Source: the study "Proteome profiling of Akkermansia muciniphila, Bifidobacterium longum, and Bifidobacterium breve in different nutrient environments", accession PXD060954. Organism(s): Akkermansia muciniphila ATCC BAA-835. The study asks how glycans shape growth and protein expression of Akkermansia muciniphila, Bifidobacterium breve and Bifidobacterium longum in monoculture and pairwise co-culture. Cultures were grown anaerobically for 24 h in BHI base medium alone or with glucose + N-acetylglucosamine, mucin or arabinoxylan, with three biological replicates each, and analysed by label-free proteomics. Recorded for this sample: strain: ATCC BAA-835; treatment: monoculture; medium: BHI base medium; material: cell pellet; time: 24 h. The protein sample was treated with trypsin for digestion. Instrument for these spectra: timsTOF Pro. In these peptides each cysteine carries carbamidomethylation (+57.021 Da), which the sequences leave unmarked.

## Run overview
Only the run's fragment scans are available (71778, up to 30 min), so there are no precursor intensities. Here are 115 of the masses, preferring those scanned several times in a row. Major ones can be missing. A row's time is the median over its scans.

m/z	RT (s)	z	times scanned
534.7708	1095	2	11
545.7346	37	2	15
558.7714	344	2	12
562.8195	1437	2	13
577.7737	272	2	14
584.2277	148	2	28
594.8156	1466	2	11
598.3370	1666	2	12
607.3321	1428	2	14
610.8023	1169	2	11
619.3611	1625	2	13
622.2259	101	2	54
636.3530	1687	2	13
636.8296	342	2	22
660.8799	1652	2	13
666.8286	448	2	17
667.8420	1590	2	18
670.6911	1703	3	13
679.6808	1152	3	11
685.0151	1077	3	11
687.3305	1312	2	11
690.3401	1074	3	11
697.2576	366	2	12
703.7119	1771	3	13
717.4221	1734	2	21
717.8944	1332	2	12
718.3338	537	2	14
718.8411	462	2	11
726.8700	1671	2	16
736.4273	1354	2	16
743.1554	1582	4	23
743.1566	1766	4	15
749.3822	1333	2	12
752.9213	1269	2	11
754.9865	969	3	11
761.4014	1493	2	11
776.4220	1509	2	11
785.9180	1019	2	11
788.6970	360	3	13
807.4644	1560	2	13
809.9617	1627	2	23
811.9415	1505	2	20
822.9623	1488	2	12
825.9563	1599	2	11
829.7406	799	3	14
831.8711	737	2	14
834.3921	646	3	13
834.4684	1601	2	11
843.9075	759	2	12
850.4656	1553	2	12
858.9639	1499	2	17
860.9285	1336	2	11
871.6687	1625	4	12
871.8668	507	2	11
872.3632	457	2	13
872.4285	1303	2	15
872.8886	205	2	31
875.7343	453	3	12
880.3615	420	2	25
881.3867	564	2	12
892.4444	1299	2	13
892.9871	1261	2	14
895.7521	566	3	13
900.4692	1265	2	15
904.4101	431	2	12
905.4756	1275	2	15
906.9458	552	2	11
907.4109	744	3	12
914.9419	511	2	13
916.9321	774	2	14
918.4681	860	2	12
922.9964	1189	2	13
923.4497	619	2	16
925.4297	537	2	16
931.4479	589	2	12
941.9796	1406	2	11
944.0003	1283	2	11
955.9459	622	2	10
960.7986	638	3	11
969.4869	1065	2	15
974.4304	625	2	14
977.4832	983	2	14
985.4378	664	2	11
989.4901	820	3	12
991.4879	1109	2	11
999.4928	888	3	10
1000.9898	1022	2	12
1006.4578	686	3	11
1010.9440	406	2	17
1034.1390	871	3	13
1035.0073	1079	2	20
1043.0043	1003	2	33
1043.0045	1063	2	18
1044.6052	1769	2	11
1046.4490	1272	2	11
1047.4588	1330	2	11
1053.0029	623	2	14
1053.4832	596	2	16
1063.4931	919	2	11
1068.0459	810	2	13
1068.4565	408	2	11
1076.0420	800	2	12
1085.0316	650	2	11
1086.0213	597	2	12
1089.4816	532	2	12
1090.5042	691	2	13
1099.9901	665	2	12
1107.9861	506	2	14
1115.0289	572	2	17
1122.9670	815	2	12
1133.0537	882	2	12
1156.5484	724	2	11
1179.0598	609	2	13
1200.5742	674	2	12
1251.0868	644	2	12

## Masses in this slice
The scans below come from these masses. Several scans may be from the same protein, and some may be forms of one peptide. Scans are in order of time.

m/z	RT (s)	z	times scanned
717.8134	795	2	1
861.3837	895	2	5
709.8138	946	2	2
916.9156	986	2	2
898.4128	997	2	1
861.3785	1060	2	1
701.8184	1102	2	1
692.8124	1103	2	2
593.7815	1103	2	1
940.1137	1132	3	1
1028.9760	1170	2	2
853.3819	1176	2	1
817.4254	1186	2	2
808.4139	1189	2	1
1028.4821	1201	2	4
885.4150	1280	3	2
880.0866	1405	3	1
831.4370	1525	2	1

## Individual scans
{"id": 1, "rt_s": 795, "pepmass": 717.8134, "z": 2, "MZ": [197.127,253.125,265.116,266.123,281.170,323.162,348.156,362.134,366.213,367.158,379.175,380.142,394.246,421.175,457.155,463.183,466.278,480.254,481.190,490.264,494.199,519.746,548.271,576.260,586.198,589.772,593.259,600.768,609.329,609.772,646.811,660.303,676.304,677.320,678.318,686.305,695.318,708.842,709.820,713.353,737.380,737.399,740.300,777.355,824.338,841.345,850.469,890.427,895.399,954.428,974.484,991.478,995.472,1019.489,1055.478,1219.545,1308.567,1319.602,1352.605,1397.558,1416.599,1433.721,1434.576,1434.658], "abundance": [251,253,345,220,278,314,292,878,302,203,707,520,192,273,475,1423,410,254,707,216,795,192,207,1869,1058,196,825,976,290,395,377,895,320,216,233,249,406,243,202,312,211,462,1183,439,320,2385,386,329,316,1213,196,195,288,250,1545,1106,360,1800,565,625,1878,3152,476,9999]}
Peptide: DTYTLTM[Oxidation]VDGM[Oxidation]R 0.99
Source protein: TonB-dependent receptor (Amuc_1684, B2UM58)
Peak identities: 379.175 (y3), 494.199 (y4), 593.259 (y5), 740.300 (y6), 841.345 (y7), 421.175 (y7++), 954.428 (y8), 1055.478 (y9), 609.772 (y10++), 660.303 (y11++), 380.142 (b3), 481.190 (b4), 695.318 (b6), 676.304 (y6-CH4SO), 890.427 (y8-CH4SO), 991.478 (y9-CH4SO), 600.768 (y10-H2O++), 362.134 (b3-H2O), 463.183 (b4-H2O), 576.260 (b5-H2O), 824.338 (b7-H2O), 348.156 (int. TM[Oxidation]V)

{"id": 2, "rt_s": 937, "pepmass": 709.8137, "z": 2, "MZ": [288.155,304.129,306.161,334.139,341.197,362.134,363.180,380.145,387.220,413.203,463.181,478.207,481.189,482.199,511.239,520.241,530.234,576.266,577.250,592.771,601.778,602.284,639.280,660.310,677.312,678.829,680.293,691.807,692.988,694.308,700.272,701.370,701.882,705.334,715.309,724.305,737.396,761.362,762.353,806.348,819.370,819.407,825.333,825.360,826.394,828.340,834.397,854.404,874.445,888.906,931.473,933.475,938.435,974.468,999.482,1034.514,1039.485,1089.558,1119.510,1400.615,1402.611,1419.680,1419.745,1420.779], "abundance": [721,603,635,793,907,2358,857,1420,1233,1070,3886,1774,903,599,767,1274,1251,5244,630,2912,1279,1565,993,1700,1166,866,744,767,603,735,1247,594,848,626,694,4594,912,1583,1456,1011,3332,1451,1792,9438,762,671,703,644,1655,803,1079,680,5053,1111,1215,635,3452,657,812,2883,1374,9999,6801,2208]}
Against scan 1, this peptide measures about 16.00 Da lighter. The peaks in common include that scan's b3 and b4. Shifted by that mass: scan 1's y3 to 363.180, y4 to 478.207, y6 to 724.305, y7 to 825.360, y8 to 938.435.
Peptide: DTYTLTM[Oxidation]VDGMR 0.99
Source protein: TonB-dependent receptor (Amuc_1684, B2UM58)
Peak identities: 306.161 (y2), 363.180 (y3), 478.207 (y4), 724.305 (y6), 825.360 (y7), 938.435 (y8), 1039.485 (y9), 520.241 (y9++), 601.778 (y10++), 380.145 (b3), 481.189 (b4), 660.310 (y6-CH4SO), 761.362 (y7-CH4SO), 874.445 (y8-CH4SO), 511.239 (y9-H2O++), 592.771 (y10-H2O++), 362.134 (b3-H2O), 463.181 (b4-H2O), 576.266 (b5-H2O), 677.312 (b6-H2O), 602.284 (y10++ isotope)

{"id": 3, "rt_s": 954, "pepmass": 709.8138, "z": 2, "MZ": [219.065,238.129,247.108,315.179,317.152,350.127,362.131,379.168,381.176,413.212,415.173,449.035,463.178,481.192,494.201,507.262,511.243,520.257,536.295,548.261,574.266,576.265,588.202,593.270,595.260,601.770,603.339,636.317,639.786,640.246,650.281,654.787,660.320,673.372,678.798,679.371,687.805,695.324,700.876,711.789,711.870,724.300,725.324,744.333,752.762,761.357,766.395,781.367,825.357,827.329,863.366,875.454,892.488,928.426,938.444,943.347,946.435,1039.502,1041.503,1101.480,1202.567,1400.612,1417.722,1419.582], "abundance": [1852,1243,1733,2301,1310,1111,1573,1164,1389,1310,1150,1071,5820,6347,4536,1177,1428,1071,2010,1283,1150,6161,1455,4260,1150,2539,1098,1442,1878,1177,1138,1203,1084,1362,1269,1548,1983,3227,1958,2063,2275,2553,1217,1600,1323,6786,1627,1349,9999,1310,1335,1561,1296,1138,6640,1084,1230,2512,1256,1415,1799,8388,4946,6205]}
The same precursor as scan 2 and at about the same time. A modification may sit on another residue here, which would move the fragments between the two sites. The peaks in common include that scan's b4, y6, y7, y8, y9 and y10++.
Peptide: DTYTLTMVDGM[Oxidation]R 0.99
Source protein: TonB-dependent receptor (Amuc_1684, B2UM58)
Peak identities: 494.201 (y4), 593.270 (y5), 724.300 (y6), 825.357 (y7), 938.444 (y8), 1039.502 (y9), 520.257 (y9++), 1202.567 (y10), 601.770 (y10++), 481.192 (b4), 695.324 (b6), 315.179 (y3-CH4SO), 761.357 (y7-CH4SO), 511.243 (y9-H2O++), 362.131 (b3-H2O), 463.178 (b4-H2O), 576.265 (b5-H2O)

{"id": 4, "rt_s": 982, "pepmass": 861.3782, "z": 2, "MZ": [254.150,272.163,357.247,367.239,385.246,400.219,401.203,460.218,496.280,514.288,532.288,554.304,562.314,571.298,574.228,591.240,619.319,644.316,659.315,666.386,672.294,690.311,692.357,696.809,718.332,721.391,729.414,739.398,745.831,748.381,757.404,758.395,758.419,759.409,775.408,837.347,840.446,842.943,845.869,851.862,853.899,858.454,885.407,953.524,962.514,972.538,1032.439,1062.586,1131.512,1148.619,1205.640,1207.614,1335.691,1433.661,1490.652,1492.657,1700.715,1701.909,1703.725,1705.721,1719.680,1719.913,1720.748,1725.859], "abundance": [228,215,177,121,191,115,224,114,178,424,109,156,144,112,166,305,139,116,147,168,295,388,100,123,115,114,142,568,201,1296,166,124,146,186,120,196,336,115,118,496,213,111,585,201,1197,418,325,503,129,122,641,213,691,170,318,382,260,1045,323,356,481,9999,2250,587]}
Peptide: TETMQVM[Oxidation]PELTMASH 0.75
Source protein: TonB-dependent receptor (Amuc_1684, B2UM58), if the peptide is right
Peak identities: 659.315 (y6), 885.407 (y8), 1032.439 (y9), 1131.512 (y10), 591.240 (b5), 690.311 (b6), 837.347 (b7), 672.294 (b6-H2O)

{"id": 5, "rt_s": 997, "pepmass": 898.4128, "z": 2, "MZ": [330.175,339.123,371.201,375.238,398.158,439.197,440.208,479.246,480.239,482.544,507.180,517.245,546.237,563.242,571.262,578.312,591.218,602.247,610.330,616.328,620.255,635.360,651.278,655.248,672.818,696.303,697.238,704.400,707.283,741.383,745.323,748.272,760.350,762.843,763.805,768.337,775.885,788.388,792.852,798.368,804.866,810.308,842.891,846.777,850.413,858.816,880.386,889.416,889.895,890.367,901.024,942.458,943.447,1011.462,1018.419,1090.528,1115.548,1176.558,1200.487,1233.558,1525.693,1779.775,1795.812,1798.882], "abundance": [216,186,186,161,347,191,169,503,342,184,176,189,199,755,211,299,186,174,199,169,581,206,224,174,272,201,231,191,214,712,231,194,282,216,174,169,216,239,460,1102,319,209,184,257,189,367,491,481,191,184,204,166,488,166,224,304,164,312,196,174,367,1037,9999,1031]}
Peptide: AEAGSFGSFNSYVTSSGK 0.90
Source protein: TonB-dependent receptor (Amuc_1684, B2UM58)
Peak identities: 479.246 (y5), 578.312 (y6), 741.383 (y7), 942.458 (y9), 1176.558 (y11), 1233.558 (y12), 762.843 (y15++), 798.368 (y16++), 563.242 (b6), 602.247 (b7-H2O), 1200.487 (b12-H2O), 889.416 (precursor-H2O++), 889.895 (precursor-NH3++), 1795.812 (precursor)

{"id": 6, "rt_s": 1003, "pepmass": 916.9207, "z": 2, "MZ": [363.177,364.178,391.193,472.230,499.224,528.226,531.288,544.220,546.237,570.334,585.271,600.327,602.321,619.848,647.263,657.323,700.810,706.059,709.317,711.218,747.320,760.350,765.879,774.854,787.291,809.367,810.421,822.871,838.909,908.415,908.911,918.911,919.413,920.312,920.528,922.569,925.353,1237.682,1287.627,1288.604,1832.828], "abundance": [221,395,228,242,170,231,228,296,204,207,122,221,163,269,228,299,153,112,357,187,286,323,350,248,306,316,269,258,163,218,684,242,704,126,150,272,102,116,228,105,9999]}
Peptide: GMNKDTYTLTMVDGMR 0.55
Source protein: TonB-dependent receptor (Amuc_1684, B2UM58), if the peptide is right
Peak identities: 363.177 (y3), 809.367 (y7), 1287.627 (y11), 765.879 (y13++), 546.237 (b5), 585.271 (y10-NH3++), 528.226 (b5-H2O), 908.415 (precursor-NH3++)

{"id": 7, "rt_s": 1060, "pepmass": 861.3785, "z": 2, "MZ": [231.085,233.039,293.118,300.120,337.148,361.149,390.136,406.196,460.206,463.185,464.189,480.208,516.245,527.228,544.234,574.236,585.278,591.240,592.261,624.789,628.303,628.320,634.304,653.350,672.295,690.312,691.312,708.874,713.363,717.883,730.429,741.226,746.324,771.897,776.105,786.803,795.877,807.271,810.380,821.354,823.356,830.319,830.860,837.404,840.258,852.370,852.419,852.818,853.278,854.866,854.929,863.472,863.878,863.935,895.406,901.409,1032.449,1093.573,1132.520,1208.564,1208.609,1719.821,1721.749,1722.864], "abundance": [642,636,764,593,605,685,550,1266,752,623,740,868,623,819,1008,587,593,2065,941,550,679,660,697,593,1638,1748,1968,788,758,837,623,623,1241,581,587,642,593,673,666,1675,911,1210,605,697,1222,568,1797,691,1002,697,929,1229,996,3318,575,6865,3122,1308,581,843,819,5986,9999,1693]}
Peptide: TETMQVMPELTM[Oxidation]ASH 0.75
Source protein: TonB-dependent receptor (Amuc_1684, B2UM58), if the peptide is right
Peak identities: 901.409 (y8), 1032.449 (y9), 463.185 (b4), 591.240 (b5), 690.312 (b6), 821.354 (b7), 837.404 (y8-CH4SO), 672.295 (b6-H2O), 852.370 (precursor-H2O++), 1721.749 (precursor)

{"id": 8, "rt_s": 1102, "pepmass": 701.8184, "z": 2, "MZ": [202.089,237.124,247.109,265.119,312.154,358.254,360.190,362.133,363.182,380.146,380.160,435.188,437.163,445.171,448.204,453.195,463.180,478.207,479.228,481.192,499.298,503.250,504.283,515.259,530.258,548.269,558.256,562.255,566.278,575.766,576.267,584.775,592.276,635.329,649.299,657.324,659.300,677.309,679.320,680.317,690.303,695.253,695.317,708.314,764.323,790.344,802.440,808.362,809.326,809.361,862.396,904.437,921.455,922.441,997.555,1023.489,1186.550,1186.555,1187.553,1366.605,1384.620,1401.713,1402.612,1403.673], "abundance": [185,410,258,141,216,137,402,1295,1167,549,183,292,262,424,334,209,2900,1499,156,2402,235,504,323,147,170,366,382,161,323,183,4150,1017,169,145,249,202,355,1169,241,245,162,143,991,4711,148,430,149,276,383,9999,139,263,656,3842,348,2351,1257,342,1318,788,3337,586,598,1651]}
Compared with scan 2, this peptide measures about 15.99 Da lighter. Recurring here: scan 2's b3, b4, y3 and y4. Moved by the same mass: that scan's y6 to 708.314, y7 to 809.361, y8 to 922.441, y9 to 1023.489.
Peptide: DTYTLTMVDGMR 0.99
Source protein: TonB-dependent receptor (Amuc_1684, B2UM58)
Peak identities: 363.182 (y3), 478.207 (y4), 708.314 (y6), 809.361 (y7), 922.441 (y8), 1023.489 (y9), 1186.555 (y10), 380.146 (b3), 481.192 (b4), 695.317 (b6), 690.303 (y6-H2O), 904.437 (y8-H2O), 503.250 (y9-H2O++), 584.775 (y10-H2O++), 362.133 (b3-H2O), 463.180 (b4-H2O), 576.267 (b5-H2O), 677.309 (b6-H2O), 808.362 (b7-H2O), 453.195 (a4), 237.124 (int. TY-CO), 247.109 (int. TY-H2O), 265.119 (int. TY)

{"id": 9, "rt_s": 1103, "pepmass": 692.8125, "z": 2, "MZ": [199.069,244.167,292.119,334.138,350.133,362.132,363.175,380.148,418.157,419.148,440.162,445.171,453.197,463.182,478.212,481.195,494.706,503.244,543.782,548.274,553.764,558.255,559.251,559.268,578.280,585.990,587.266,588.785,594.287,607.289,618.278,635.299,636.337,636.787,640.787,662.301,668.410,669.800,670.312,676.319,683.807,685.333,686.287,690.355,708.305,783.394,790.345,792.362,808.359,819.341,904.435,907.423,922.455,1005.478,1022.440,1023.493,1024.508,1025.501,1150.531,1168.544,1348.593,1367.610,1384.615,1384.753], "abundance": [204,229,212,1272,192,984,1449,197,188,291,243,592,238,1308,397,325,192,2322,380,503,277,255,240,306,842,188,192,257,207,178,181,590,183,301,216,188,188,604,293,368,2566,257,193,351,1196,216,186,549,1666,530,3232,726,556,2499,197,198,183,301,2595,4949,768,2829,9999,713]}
Relative to scan 8, this peptide measures about 18.01 Da lighter. Recurring here: that scan's b3, y3, y4, y6 and y8. Shifted by that mass: scan 8's b4 to 463.182, y9 to 1005.478, y10 to 1168.544.
Peptide: DTYT[Dehydrated]LTMVDGMR 0.85
Source protein: TonB-dependent receptor (Amuc_1684, B2UM58)
Peak identities: 363.175 (y3), 478.212 (y4), 708.305 (y6), 922.455 (y8), 1005.478 (y9), 503.244 (y9++), 1168.544 (y10), 635.299 (y11++), 380.148 (b3), 463.182 (b4), 808.359 (b7), 907.423 (b8), 1022.440 (b9), 559.268 (y5-H2O), 904.435 (y8-H2O), 1150.531 (y10-H2O), 199.069 (b2-H2O), 362.132 (b3-H2O), 445.171 (b4-H2O), 558.255 (b5-H2O), 790.345 (b7-H2O), 683.807 (precursor-H2O++), 1384.615 (precursor)

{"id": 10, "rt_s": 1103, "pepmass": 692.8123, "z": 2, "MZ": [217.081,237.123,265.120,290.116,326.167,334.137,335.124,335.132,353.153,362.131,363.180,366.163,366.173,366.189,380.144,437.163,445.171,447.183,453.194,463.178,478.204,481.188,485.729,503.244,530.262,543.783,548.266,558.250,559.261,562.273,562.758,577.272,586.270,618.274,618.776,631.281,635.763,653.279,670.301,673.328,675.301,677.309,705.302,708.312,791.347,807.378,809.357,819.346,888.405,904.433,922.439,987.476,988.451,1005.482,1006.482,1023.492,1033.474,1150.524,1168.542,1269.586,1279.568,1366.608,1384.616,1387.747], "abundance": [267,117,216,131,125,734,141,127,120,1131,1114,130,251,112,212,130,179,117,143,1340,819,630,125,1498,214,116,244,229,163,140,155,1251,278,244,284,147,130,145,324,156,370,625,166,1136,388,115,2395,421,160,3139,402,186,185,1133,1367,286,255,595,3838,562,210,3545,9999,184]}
Same precursor as scan 9 and at about the same time. Shared peaks include that scan's b4, y3, y4, y6, y8, y9, y9++ and y10.
Peptide: DTYT[Dehydrated]LTMVDGMR 0.85
Source protein: TonB-dependent receptor (Amuc_1684, B2UM58)
Peak identities: 363.180 (y3), 478.204 (y4), 577.272 (y5), 708.312 (y6), 809.357 (y7), 922.439 (y8), 1005.482 (y9), 503.244 (y9++), 1168.542 (y10), 1269.586 (y11), 217.081 (b2), 380.144 (b3), 463.178 (b4), 677.309 (b6), 559.261 (y5-H2O), 791.347 (y7-H2O), 904.433 (y8-H2O), 987.476 (y9-H2O), 988.451 (y9-NH3), 1150.524 (y10-H2O), 362.131 (b3-H2O), 445.171 (b4-H2O), 558.250 (b5-H2O), 1384.616 (precursor), 1006.482 (y9 isotope)

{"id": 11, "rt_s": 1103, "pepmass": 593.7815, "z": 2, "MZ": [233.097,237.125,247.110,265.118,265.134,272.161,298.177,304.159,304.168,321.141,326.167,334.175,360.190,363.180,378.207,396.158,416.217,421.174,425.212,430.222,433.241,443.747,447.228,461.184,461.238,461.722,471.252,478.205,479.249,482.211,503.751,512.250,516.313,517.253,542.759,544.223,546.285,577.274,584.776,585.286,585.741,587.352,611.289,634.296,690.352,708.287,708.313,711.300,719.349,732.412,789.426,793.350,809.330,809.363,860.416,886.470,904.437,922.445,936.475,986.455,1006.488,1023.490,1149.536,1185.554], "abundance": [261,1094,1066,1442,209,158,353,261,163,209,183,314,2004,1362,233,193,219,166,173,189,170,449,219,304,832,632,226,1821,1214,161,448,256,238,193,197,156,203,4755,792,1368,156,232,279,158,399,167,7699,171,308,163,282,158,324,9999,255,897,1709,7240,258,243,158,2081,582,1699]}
Compared with scan 8, this peptide measures about 216.07 Da lighter. Recurring here: that scan's y3, y4, y6, y7, y8 and y9. Shifted by that mass: scan 8's b4 to 265.118 (b2 here), b6 to 479.249 (b4 here).
Peptide: YTLTMVDGMR 0.99
Source protein: TonB-dependent receptor (Amuc_1684, B2UM58)
Peak identities: 363.180 (y3), 478.205 (y4), 577.274 (y5), 708.313 (y6), 809.363 (y7), 922.445 (y8), 461.722 (y8++), 1023.490 (y9), 512.250 (y9++), 265.118 (b2), 479.249 (b4), 461.184 (y4-NH3), 904.437 (y8-H2O), 247.110 (b2-H2O), 360.190 (b3-H2O), 461.238 (b4-H2O), 237.125 (a2), 584.776 (precursor-H2O++), 447.228 (int. TLTM)

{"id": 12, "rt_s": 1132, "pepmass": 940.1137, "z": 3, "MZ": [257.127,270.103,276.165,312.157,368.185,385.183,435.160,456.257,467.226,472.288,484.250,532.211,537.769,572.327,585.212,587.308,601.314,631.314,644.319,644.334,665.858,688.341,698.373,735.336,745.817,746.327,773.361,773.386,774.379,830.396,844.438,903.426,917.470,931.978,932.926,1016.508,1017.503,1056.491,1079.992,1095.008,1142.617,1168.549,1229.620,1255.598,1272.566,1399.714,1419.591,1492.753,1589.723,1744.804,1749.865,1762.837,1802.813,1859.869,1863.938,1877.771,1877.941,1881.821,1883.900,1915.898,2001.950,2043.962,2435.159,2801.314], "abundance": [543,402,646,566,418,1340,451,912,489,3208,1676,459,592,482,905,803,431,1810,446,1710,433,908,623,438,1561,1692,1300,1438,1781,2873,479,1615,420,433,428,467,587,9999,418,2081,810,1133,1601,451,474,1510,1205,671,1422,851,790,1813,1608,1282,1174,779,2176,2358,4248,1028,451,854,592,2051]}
Peptide: GAQGAVFGSGAIGGVVAM[Oxidation]DTPEGEGDPVTR 0.99
Source protein: TonB-dependent receptor (Amuc_1684, B2UM58)
Peak identities: 276.165 (y2), 472.288 (y4), 587.308 (y5), 644.334 (y6), 773.386 (y7), 830.396 (y8), 1056.491 (y10), 1272.566 (y12), 1419.591 (y13), 745.817 (y14++), 1589.723 (y15), 1802.813 (y18), 1915.898 (y19), 2043.962 (y21), 257.127 (b3), 385.183 (b5), 484.250 (b6), 631.314 (b7), 688.341 (b8), 903.426 (b11), 1016.508 (b12), 1229.620 (b15), 1399.714 (b17), 1762.837 (b20), 1859.869 (b21), 467.226 (b6-NH3), 1744.804 (b20-H2O), 456.257 (a6), 585.212 (int. PEGEGD), 1017.503 (b12 isotope)

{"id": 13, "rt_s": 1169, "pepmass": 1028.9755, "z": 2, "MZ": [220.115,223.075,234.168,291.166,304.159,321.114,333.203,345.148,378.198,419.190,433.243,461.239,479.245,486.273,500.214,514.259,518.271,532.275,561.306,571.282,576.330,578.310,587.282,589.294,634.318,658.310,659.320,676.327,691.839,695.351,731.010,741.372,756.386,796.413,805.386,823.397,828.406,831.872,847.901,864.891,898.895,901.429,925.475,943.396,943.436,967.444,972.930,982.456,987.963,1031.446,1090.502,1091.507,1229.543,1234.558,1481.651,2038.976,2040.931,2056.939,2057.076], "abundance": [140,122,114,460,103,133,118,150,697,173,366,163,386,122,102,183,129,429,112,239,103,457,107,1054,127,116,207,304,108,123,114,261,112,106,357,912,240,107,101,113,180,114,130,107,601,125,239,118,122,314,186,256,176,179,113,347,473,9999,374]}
Relative to scan 5, this peptide measures about 261.13 Da heavier. Recurring here: scan 5's y5, y6 and y7.
Peptide: IFAEAGSFGSFN[Deamidated]SYVTSSGK 0.99
Source protein: TonB-dependent receptor (Amuc_1684, B2UM58)
Peak identities: 291.166 (y3), 378.198 (y4), 479.245 (y5), 578.310 (y6), 741.372 (y7), 828.406 (y8), 943.436 (y9), 1090.502 (y10), 1234.558 (y12), 898.895 (y18++), 461.239 (b4), 532.275 (b5), 589.294 (b6), 676.327 (b7), 823.397 (b8), 967.444 (b10), 1229.543 (b12), 514.259 (b5-H2O), 571.282 (b6-H2O), 658.310 (b7-H2O), 805.386 (b8-H2O), 433.243 (a4), 2056.939 (precursor), 419.190 (int. FAEA)

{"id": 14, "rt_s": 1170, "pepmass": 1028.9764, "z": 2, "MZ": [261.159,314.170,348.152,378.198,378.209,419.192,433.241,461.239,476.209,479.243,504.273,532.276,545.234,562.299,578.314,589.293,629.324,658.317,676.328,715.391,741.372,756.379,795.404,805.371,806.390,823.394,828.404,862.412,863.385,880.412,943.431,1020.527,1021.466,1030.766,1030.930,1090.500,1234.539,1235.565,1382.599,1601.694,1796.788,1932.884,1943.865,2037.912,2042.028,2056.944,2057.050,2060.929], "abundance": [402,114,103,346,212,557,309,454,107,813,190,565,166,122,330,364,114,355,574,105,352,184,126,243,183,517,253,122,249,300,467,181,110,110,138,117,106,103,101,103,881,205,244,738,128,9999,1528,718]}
Same precursor as scan 13 and at about the same time. The peaks in common include that scan's y4, y5, y6, y7, y8, y9, y10 and y12.
Peptide: IFAEAGSFGSFN[Deamidated]SYVTSSGK 0.99
Source protein: TonB-dependent receptor (Amuc_1684, B2UM58)
Peak identities: 378.198 (y4), 479.243 (y5), 578.314 (y6), 741.372 (y7), 828.404 (y8), 943.431 (y9), 1090.500 (y10), 1234.539 (y12), 863.385 (y17++), 1796.788 (y18), 1943.865 (y19), 261.159 (b2), 461.239 (b4), 532.276 (b5), 589.293 (b6), 676.328 (b7), 823.394 (b8), 880.412 (b9), 658.317 (b7-H2O), 862.412 (b9-H2O), 433.241 (a4), 795.404 (a8), 2056.944 (precursor), 348.152 (int. FAE), 419.192 (int. FAEA)

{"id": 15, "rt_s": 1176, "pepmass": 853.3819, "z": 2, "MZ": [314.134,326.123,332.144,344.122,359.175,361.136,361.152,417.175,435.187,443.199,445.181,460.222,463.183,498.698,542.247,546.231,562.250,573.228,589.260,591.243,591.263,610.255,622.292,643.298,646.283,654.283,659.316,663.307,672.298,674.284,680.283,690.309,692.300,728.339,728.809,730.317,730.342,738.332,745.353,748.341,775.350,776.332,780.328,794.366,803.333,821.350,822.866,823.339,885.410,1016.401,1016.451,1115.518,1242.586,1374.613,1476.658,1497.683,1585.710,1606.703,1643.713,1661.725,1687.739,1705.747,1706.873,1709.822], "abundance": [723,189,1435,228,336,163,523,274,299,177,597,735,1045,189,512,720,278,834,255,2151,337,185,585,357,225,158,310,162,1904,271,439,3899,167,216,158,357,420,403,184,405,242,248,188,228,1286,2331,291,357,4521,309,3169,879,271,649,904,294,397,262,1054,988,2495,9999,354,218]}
Peptide: TETMQVMPELTMASH 0.99
Source protein: TonB-dependent receptor (Amuc_1684, B2UM58)
Peak identities: 445.181 (y4), 546.231 (y5), 659.316 (y6), 885.410 (y8), 1016.451 (y9), 1115.518 (y10), 622.292 (y11++), 1374.613 (y12), 738.332 (y13++), 332.144 (b3), 463.183 (b4), 591.243 (b5), 690.309 (b6), 821.350 (b7), 314.134 (b3-H2O), 573.228 (b5-H2O), 672.298 (b6-H2O), 803.333 (b7-H2O), 435.187 (a4), 1705.747 (precursor), 359.175 (int. MQV), 361.152 (int. TMQ), 460.222 (int. TMQV)

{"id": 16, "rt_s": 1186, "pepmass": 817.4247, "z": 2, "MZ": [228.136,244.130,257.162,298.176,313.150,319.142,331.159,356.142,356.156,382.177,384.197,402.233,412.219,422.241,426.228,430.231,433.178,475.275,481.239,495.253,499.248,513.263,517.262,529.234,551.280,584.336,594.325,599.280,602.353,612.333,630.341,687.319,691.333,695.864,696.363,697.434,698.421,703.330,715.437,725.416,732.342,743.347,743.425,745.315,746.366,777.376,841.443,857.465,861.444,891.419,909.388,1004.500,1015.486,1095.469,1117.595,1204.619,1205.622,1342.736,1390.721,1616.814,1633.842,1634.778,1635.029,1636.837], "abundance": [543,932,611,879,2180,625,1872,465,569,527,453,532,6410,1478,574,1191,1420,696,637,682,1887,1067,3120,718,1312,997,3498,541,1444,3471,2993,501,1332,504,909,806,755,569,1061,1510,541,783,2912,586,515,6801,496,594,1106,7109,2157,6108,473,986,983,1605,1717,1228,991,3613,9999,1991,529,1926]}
Peptide: SGVSVSIINPEEFQK 0.99
Source protein: TonB-dependent receptor (Amuc_1684, B2UM58)
Peak identities: 422.241 (y3), 551.280 (y4), 777.376 (y6), 891.419 (y7), 1004.500 (y8), 1117.595 (y9), 1204.619 (y10), 1390.721 (y12), 695.864 (y12++), 244.130 (b3), 331.159 (b4), 430.231 (b5), 517.262 (b6), 630.341 (b7), 743.425 (b8), 857.465 (b9), 257.162 (y2-H2O), 313.150 (b4-H2O), 412.219 (b5-H2O), 499.248 (b6-H2O), 612.333 (b7-H2O), 725.416 (b8-H2O), 402.233 (a5), 602.353 (a7), 715.437 (a8), 1633.842 (precursor), 228.136 (int. IN), 356.142 (int. PEE), 1205.622 (y10 isotope)

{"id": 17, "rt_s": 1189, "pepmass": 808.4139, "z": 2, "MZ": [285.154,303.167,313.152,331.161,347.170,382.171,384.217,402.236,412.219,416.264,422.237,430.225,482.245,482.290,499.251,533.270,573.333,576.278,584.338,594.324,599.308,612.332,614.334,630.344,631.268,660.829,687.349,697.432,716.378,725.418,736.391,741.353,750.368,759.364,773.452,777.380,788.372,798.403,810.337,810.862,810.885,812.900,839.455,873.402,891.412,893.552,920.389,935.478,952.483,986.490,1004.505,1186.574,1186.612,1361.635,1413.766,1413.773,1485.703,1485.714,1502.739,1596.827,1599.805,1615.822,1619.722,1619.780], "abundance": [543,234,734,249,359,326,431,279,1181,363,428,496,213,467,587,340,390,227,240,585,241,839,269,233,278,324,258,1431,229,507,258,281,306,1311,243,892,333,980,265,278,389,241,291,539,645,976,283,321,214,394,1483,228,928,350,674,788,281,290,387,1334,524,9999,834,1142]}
Relative to scan 16, this peptide measures about 18.02 Da lighter. Shared peaks include that scan's b4, b5, y3, y6, y7 and y8. Moved by the same mass: scan 16's b6 to 499.251, b7 to 612.332, b8 to 725.418, b9 to 839.455, y10 to 1186.612.
Peptide: SGVSVS[Dehydrated]IINPEEFQK 0.80
Source protein: TonB-dependent receptor (Amuc_1684, B2UM58), if the peptide is right
Peak identities: 422.237 (y3), 777.380 (y6), 891.412 (y7), 1004.505 (y8), 1186.612 (y10), 736.391 (y13++), 331.161 (b4), 430.225 (b5), 499.251 (b6), 612.332 (b7), 725.418 (b8), 839.455 (b9), 533.270 (y4-H2O), 759.364 (y6-H2O), 873.402 (y7-H2O), 986.490 (y8-H2O), 313.152 (b4-H2O), 412.219 (b5-H2O), 594.324 (b7-H2O), 303.167 (a4), 402.236 (a5), 584.338 (a7), 1615.822 (precursor), 631.268 (int. PEEFQ)

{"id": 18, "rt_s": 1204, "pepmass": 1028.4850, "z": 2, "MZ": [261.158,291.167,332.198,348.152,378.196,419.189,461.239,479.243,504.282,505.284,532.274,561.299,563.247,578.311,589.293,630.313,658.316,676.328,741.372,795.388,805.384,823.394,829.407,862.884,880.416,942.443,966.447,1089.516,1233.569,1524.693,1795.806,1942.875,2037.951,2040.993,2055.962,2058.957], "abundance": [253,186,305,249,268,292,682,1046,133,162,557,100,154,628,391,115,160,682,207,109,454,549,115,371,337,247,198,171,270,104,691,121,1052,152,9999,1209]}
Against scan 13, the neutral mass is about 0.98 Da lighter. The peaks in common include scan 13's b6, b7, b8, y3, y4, y5, y6 and y7. Moved by the same mass: that scan's y9 to 942.443, y10 to 1089.516, y12 to 1233.569.
Peptide: IFAEAGSFGSFNSYVTSSGK 0.99
Source protein: TonB-dependent receptor (Amuc_1684, B2UM58)
Peak identities: 291.167 (y3), 378.196 (y4), 479.243 (y5), 578.311 (y6), 741.372 (y7), 942.443 (y9), 1089.516 (y10), 1233.569 (y12), 1524.693 (y15), 862.884 (y17++), 1795.806 (y18), 1942.875 (y19), 261.158 (b2), 332.198 (b3), 461.239 (b4), 532.274 (b5), 589.293 (b6), 676.328 (b7), 823.394 (b8), 880.416 (b9), 658.316 (b7-H2O), 805.384 (b8-H2O), 504.282 (a5), 561.299 (a6), 2055.962 (precursor), 348.152 (int. FAE), 419.189 (int. FAEA)

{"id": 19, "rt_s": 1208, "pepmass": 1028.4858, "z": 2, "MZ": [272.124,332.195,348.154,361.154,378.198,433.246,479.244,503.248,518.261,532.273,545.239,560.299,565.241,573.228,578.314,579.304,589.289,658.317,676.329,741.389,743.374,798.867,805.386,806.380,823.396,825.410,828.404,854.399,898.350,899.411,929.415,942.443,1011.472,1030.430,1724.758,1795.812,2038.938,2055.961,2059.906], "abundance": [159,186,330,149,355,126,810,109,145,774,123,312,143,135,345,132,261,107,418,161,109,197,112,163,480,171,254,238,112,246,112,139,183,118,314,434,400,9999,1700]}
The same precursor as scan 18 and at about the same time. The peaks in common include scan 18's b7, b8, y4, y5, y6, y7, y9 and y18.
Peptide: IFAEAGSFGSFNSYVTSSGK 0.99
Source protein: TonB-dependent receptor (Amuc_1684, B2UM58)
Peak identities: 378.198 (y4), 479.244 (y5), 578.314 (y6), 741.389 (y7), 828.404 (y8), 942.443 (y9), 1724.758 (y17), 1795.812 (y18), 332.195 (b3), 532.273 (b5), 589.289 (b6), 676.329 (b7), 823.396 (b8), 560.299 (y6-H2O), 658.317 (b7-H2O), 805.386 (b8-H2O), 2055.961 (precursor), 272.124 (int. AEA), 348.154 (int. FAE)

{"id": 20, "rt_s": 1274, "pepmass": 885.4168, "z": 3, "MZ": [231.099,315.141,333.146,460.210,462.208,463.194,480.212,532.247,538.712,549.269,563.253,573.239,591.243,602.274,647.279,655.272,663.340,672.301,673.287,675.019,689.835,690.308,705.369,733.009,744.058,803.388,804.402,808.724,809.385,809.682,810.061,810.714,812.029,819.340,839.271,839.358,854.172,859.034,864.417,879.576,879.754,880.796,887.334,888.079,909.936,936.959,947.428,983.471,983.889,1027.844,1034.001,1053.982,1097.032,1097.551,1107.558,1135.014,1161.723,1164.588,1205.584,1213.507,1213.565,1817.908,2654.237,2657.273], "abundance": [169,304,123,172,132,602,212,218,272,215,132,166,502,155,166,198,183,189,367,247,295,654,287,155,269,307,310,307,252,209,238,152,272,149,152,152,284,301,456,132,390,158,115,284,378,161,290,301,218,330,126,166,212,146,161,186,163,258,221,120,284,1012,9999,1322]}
Against scan 15, the neutral mass is about 948.48 Da heavier. The peaks in common include scan 15's b4, b5 and b6.
Peptide: TETMQVM[Oxidation]PELTMASHFVGVPYNR 0.80; TETMQVMPELTM[Oxidation]ASHFVGVPYNR 0.05
Source protein: TonB-dependent receptor (Amuc_1684, B2UM58)
Peak identities, assuming the first: 549.269 (y4), 705.369 (y6), 1817.908 (y16), 808.724 (y21+++), 231.099 (b2), 463.194 (b4), 591.243 (b5), 690.308 (b6), 532.247 (y4-NH3), 573.239 (b5-H2O), 672.301 (b6-H2O), 673.287 (b6-NH3), 819.340 (b7-H2O), 563.253 (a5), 879.754 (precursor-NH3+++), 2654.237 (precursor)

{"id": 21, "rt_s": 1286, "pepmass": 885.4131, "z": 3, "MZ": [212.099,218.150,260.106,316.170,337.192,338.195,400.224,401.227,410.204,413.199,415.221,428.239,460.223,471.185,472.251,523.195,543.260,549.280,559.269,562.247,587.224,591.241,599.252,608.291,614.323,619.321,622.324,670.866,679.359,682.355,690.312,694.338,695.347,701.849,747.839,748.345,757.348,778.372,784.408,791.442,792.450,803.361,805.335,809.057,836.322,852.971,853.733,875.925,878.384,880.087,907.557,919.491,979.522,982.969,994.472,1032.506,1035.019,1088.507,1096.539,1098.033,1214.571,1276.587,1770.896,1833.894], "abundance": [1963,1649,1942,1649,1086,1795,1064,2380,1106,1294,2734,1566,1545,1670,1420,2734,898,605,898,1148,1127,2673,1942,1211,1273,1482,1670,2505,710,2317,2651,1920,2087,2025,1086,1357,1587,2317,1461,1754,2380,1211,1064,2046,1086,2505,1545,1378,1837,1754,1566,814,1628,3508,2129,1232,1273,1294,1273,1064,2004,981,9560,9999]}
Relative to scan 15, this peptide measures about 948.47 Da heavier. Shared peaks include scan 15's b5 and b6. Moved by the same mass, divided by the ion's charge: that scan's y8 to 1833.894 (y16 here), y11++ to 1096.539 (y19++ here).
Peptide: TETMQVMPELTM[Oxidation]ASHFVGVPYNR 0.60
Source protein: TonB-dependent receptor (Amuc_1684, B2UM58), if the peptide is right
Peak identities: 549.280 (y4), 1833.894 (y16), 982.969 (y17++), 1032.506 (y18++), 1096.539 (y19++), 591.241 (b5), 690.312 (b6)

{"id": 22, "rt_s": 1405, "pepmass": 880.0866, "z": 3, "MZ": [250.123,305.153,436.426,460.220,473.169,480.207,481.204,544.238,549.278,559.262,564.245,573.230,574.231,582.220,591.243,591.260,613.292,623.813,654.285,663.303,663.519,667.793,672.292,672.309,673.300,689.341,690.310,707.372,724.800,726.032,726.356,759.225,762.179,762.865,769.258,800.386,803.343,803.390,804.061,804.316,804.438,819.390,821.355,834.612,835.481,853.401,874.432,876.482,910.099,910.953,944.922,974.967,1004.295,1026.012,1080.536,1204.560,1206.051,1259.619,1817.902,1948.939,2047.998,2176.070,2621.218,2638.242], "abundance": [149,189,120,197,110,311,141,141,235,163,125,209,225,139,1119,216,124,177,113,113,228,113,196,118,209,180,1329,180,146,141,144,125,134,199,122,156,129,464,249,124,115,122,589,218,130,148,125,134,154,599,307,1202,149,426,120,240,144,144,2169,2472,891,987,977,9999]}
Compared with scan 15, this peptide measures about 932.49 Da heavier. Recurring here: that scan's b5, b6 and b7. Shifted by that mass: scan 15's y8 to 1817.902 (y16 here), y9 to 1948.939 (y17 here), y10 to 2047.998 (y18 here).
Peptide: TETMQVMPELTMASHFVGVPYNR 0.90
Source protein: TonB-dependent receptor (Amuc_1684, B2UM58)
Peak identities: 549.278 (y4), 804.438 (y7), 623.813 (y11++), 689.341 (y12++), 1817.902 (y16), 1948.939 (y17), 974.967 (y17++), 2047.998 (y18), 2176.070 (y19), 803.390 (y21+++), 591.243 (b5), 690.310 (b6), 821.355 (b7), 573.230 (b5-H2O), 672.309 (b6-H2O), 803.343 (b7-H2O), 804.316 (b7-NH3), 2638.242 (precursor), 460.220 (int. TMQV)

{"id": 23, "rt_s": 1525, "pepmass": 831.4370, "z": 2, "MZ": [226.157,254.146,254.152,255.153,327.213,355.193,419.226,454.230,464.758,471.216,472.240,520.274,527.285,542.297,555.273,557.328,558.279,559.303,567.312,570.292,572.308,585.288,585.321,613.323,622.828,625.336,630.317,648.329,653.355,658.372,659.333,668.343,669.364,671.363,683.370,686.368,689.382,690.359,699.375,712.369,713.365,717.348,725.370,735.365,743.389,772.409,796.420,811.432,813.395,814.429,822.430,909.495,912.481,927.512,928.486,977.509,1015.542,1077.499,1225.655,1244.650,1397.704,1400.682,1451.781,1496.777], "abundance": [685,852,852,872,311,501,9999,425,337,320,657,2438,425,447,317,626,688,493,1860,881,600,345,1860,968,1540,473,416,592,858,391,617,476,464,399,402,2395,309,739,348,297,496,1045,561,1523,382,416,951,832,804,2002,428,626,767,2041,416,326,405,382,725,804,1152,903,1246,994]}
Peptide: AGIETLTGALSQTPGVF 0.99
Source protein: TonB-dependent receptor (Amuc_1684, B2UM58)
Peak identities: 419.226 (y4), 520.274 (y5), 648.329 (y6), 735.365 (y7), 472.240 (b5), 585.321 (b6), 686.368 (b7), 743.389 (b8), 814.429 (b9), 927.512 (b10), 1397.704 (b15), 1496.777 (b16), 630.317 (y6-H2O), 717.348 (y7-H2O), 454.230 (b5-H2O), 567.312 (b6-H2O), 725.370 (b8-H2O), 796.420 (b9-H2O), 909.495 (b10-H2O), 557.328 (a6), 658.372 (a7), 822.430 (precursor-H2O++), 355.193 (int. TPGV)

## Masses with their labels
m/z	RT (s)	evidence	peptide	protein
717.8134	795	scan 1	DTYTLTM[Oxidation]VDGM[Oxidation]R	TonB-dependent receptor (B2UM58)
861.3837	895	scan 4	TETMQVM[Oxidation]PELTMASH (uncertain)	TonB-dependent receptor (B2UM58), if the peptide is right
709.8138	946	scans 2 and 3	DTYTLTMVDGM[Oxidation]R	TonB-dependent receptor (B2UM58)
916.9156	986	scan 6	GMNKDTYTLTMVDGMR (uncertain)	TonB-dependent receptor (B2UM58), if the peptide is right
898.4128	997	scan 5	AEAGSFGSFNSYVTSSGK	TonB-dependent receptor (B2UM58)
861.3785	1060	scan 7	TETMQVMPELTM[Oxidation]ASH (uncertain)	TonB-dependent receptor (B2UM58), if the peptide is right
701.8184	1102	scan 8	DTYTLTMVDGMR	TonB-dependent receptor (B2UM58)
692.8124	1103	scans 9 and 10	DTYT[Dehydrated]LTMVDGMR	TonB-dependent receptor (B2UM58)
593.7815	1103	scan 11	YTLTMVDGMR	TonB-dependent receptor (B2UM58)
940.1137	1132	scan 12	GAQGAVFGSGAIGGVVAM[Oxidation]DTPEGEGDPVTR	TonB-dependent receptor (B2UM58)
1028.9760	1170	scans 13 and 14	IFAEAGSFGSFN[Deamidated]SYVTSSGK	TonB-dependent receptor (B2UM58)
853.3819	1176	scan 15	TETMQVMPELTMASH	TonB-dependent receptor (B2UM58)
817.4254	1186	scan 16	SGVSVSIINPEEFQK	TonB-dependent receptor (B2UM58)
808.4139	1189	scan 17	SGVSVS[Dehydrated]IINPEEFQK (uncertain)	TonB-dependent receptor (B2UM58), if the peptide is right
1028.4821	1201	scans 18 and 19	IFAEAGSFGSFNSYVTSSGK	TonB-dependent receptor (B2UM58)
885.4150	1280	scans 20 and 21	TETMQVM[Oxidation]PELTMASHFVGVPYNR (site uncertain)	TonB-dependent receptor (B2UM58)
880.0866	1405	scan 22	TETMQVMPELTMASHFVGVPYNR	TonB-dependent receptor (B2UM58)
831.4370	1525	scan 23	AGIETLTGALSQTPGVF	TonB-dependent receptor (B2UM58)

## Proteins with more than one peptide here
- Scans 1, 2, 3, 5, 8, 9, 10, 11, 12, 13, 14, 15, 16, 18, 19, 20, 22 and 23: 9 peptides of TonB-dependent receptor (Amuc_1684, B2UM58). These scans cover residues 41-95, 119-130 and 158-207 of its 668 residues. Scans 4, 6, 7, 17 and 21 may belong here too.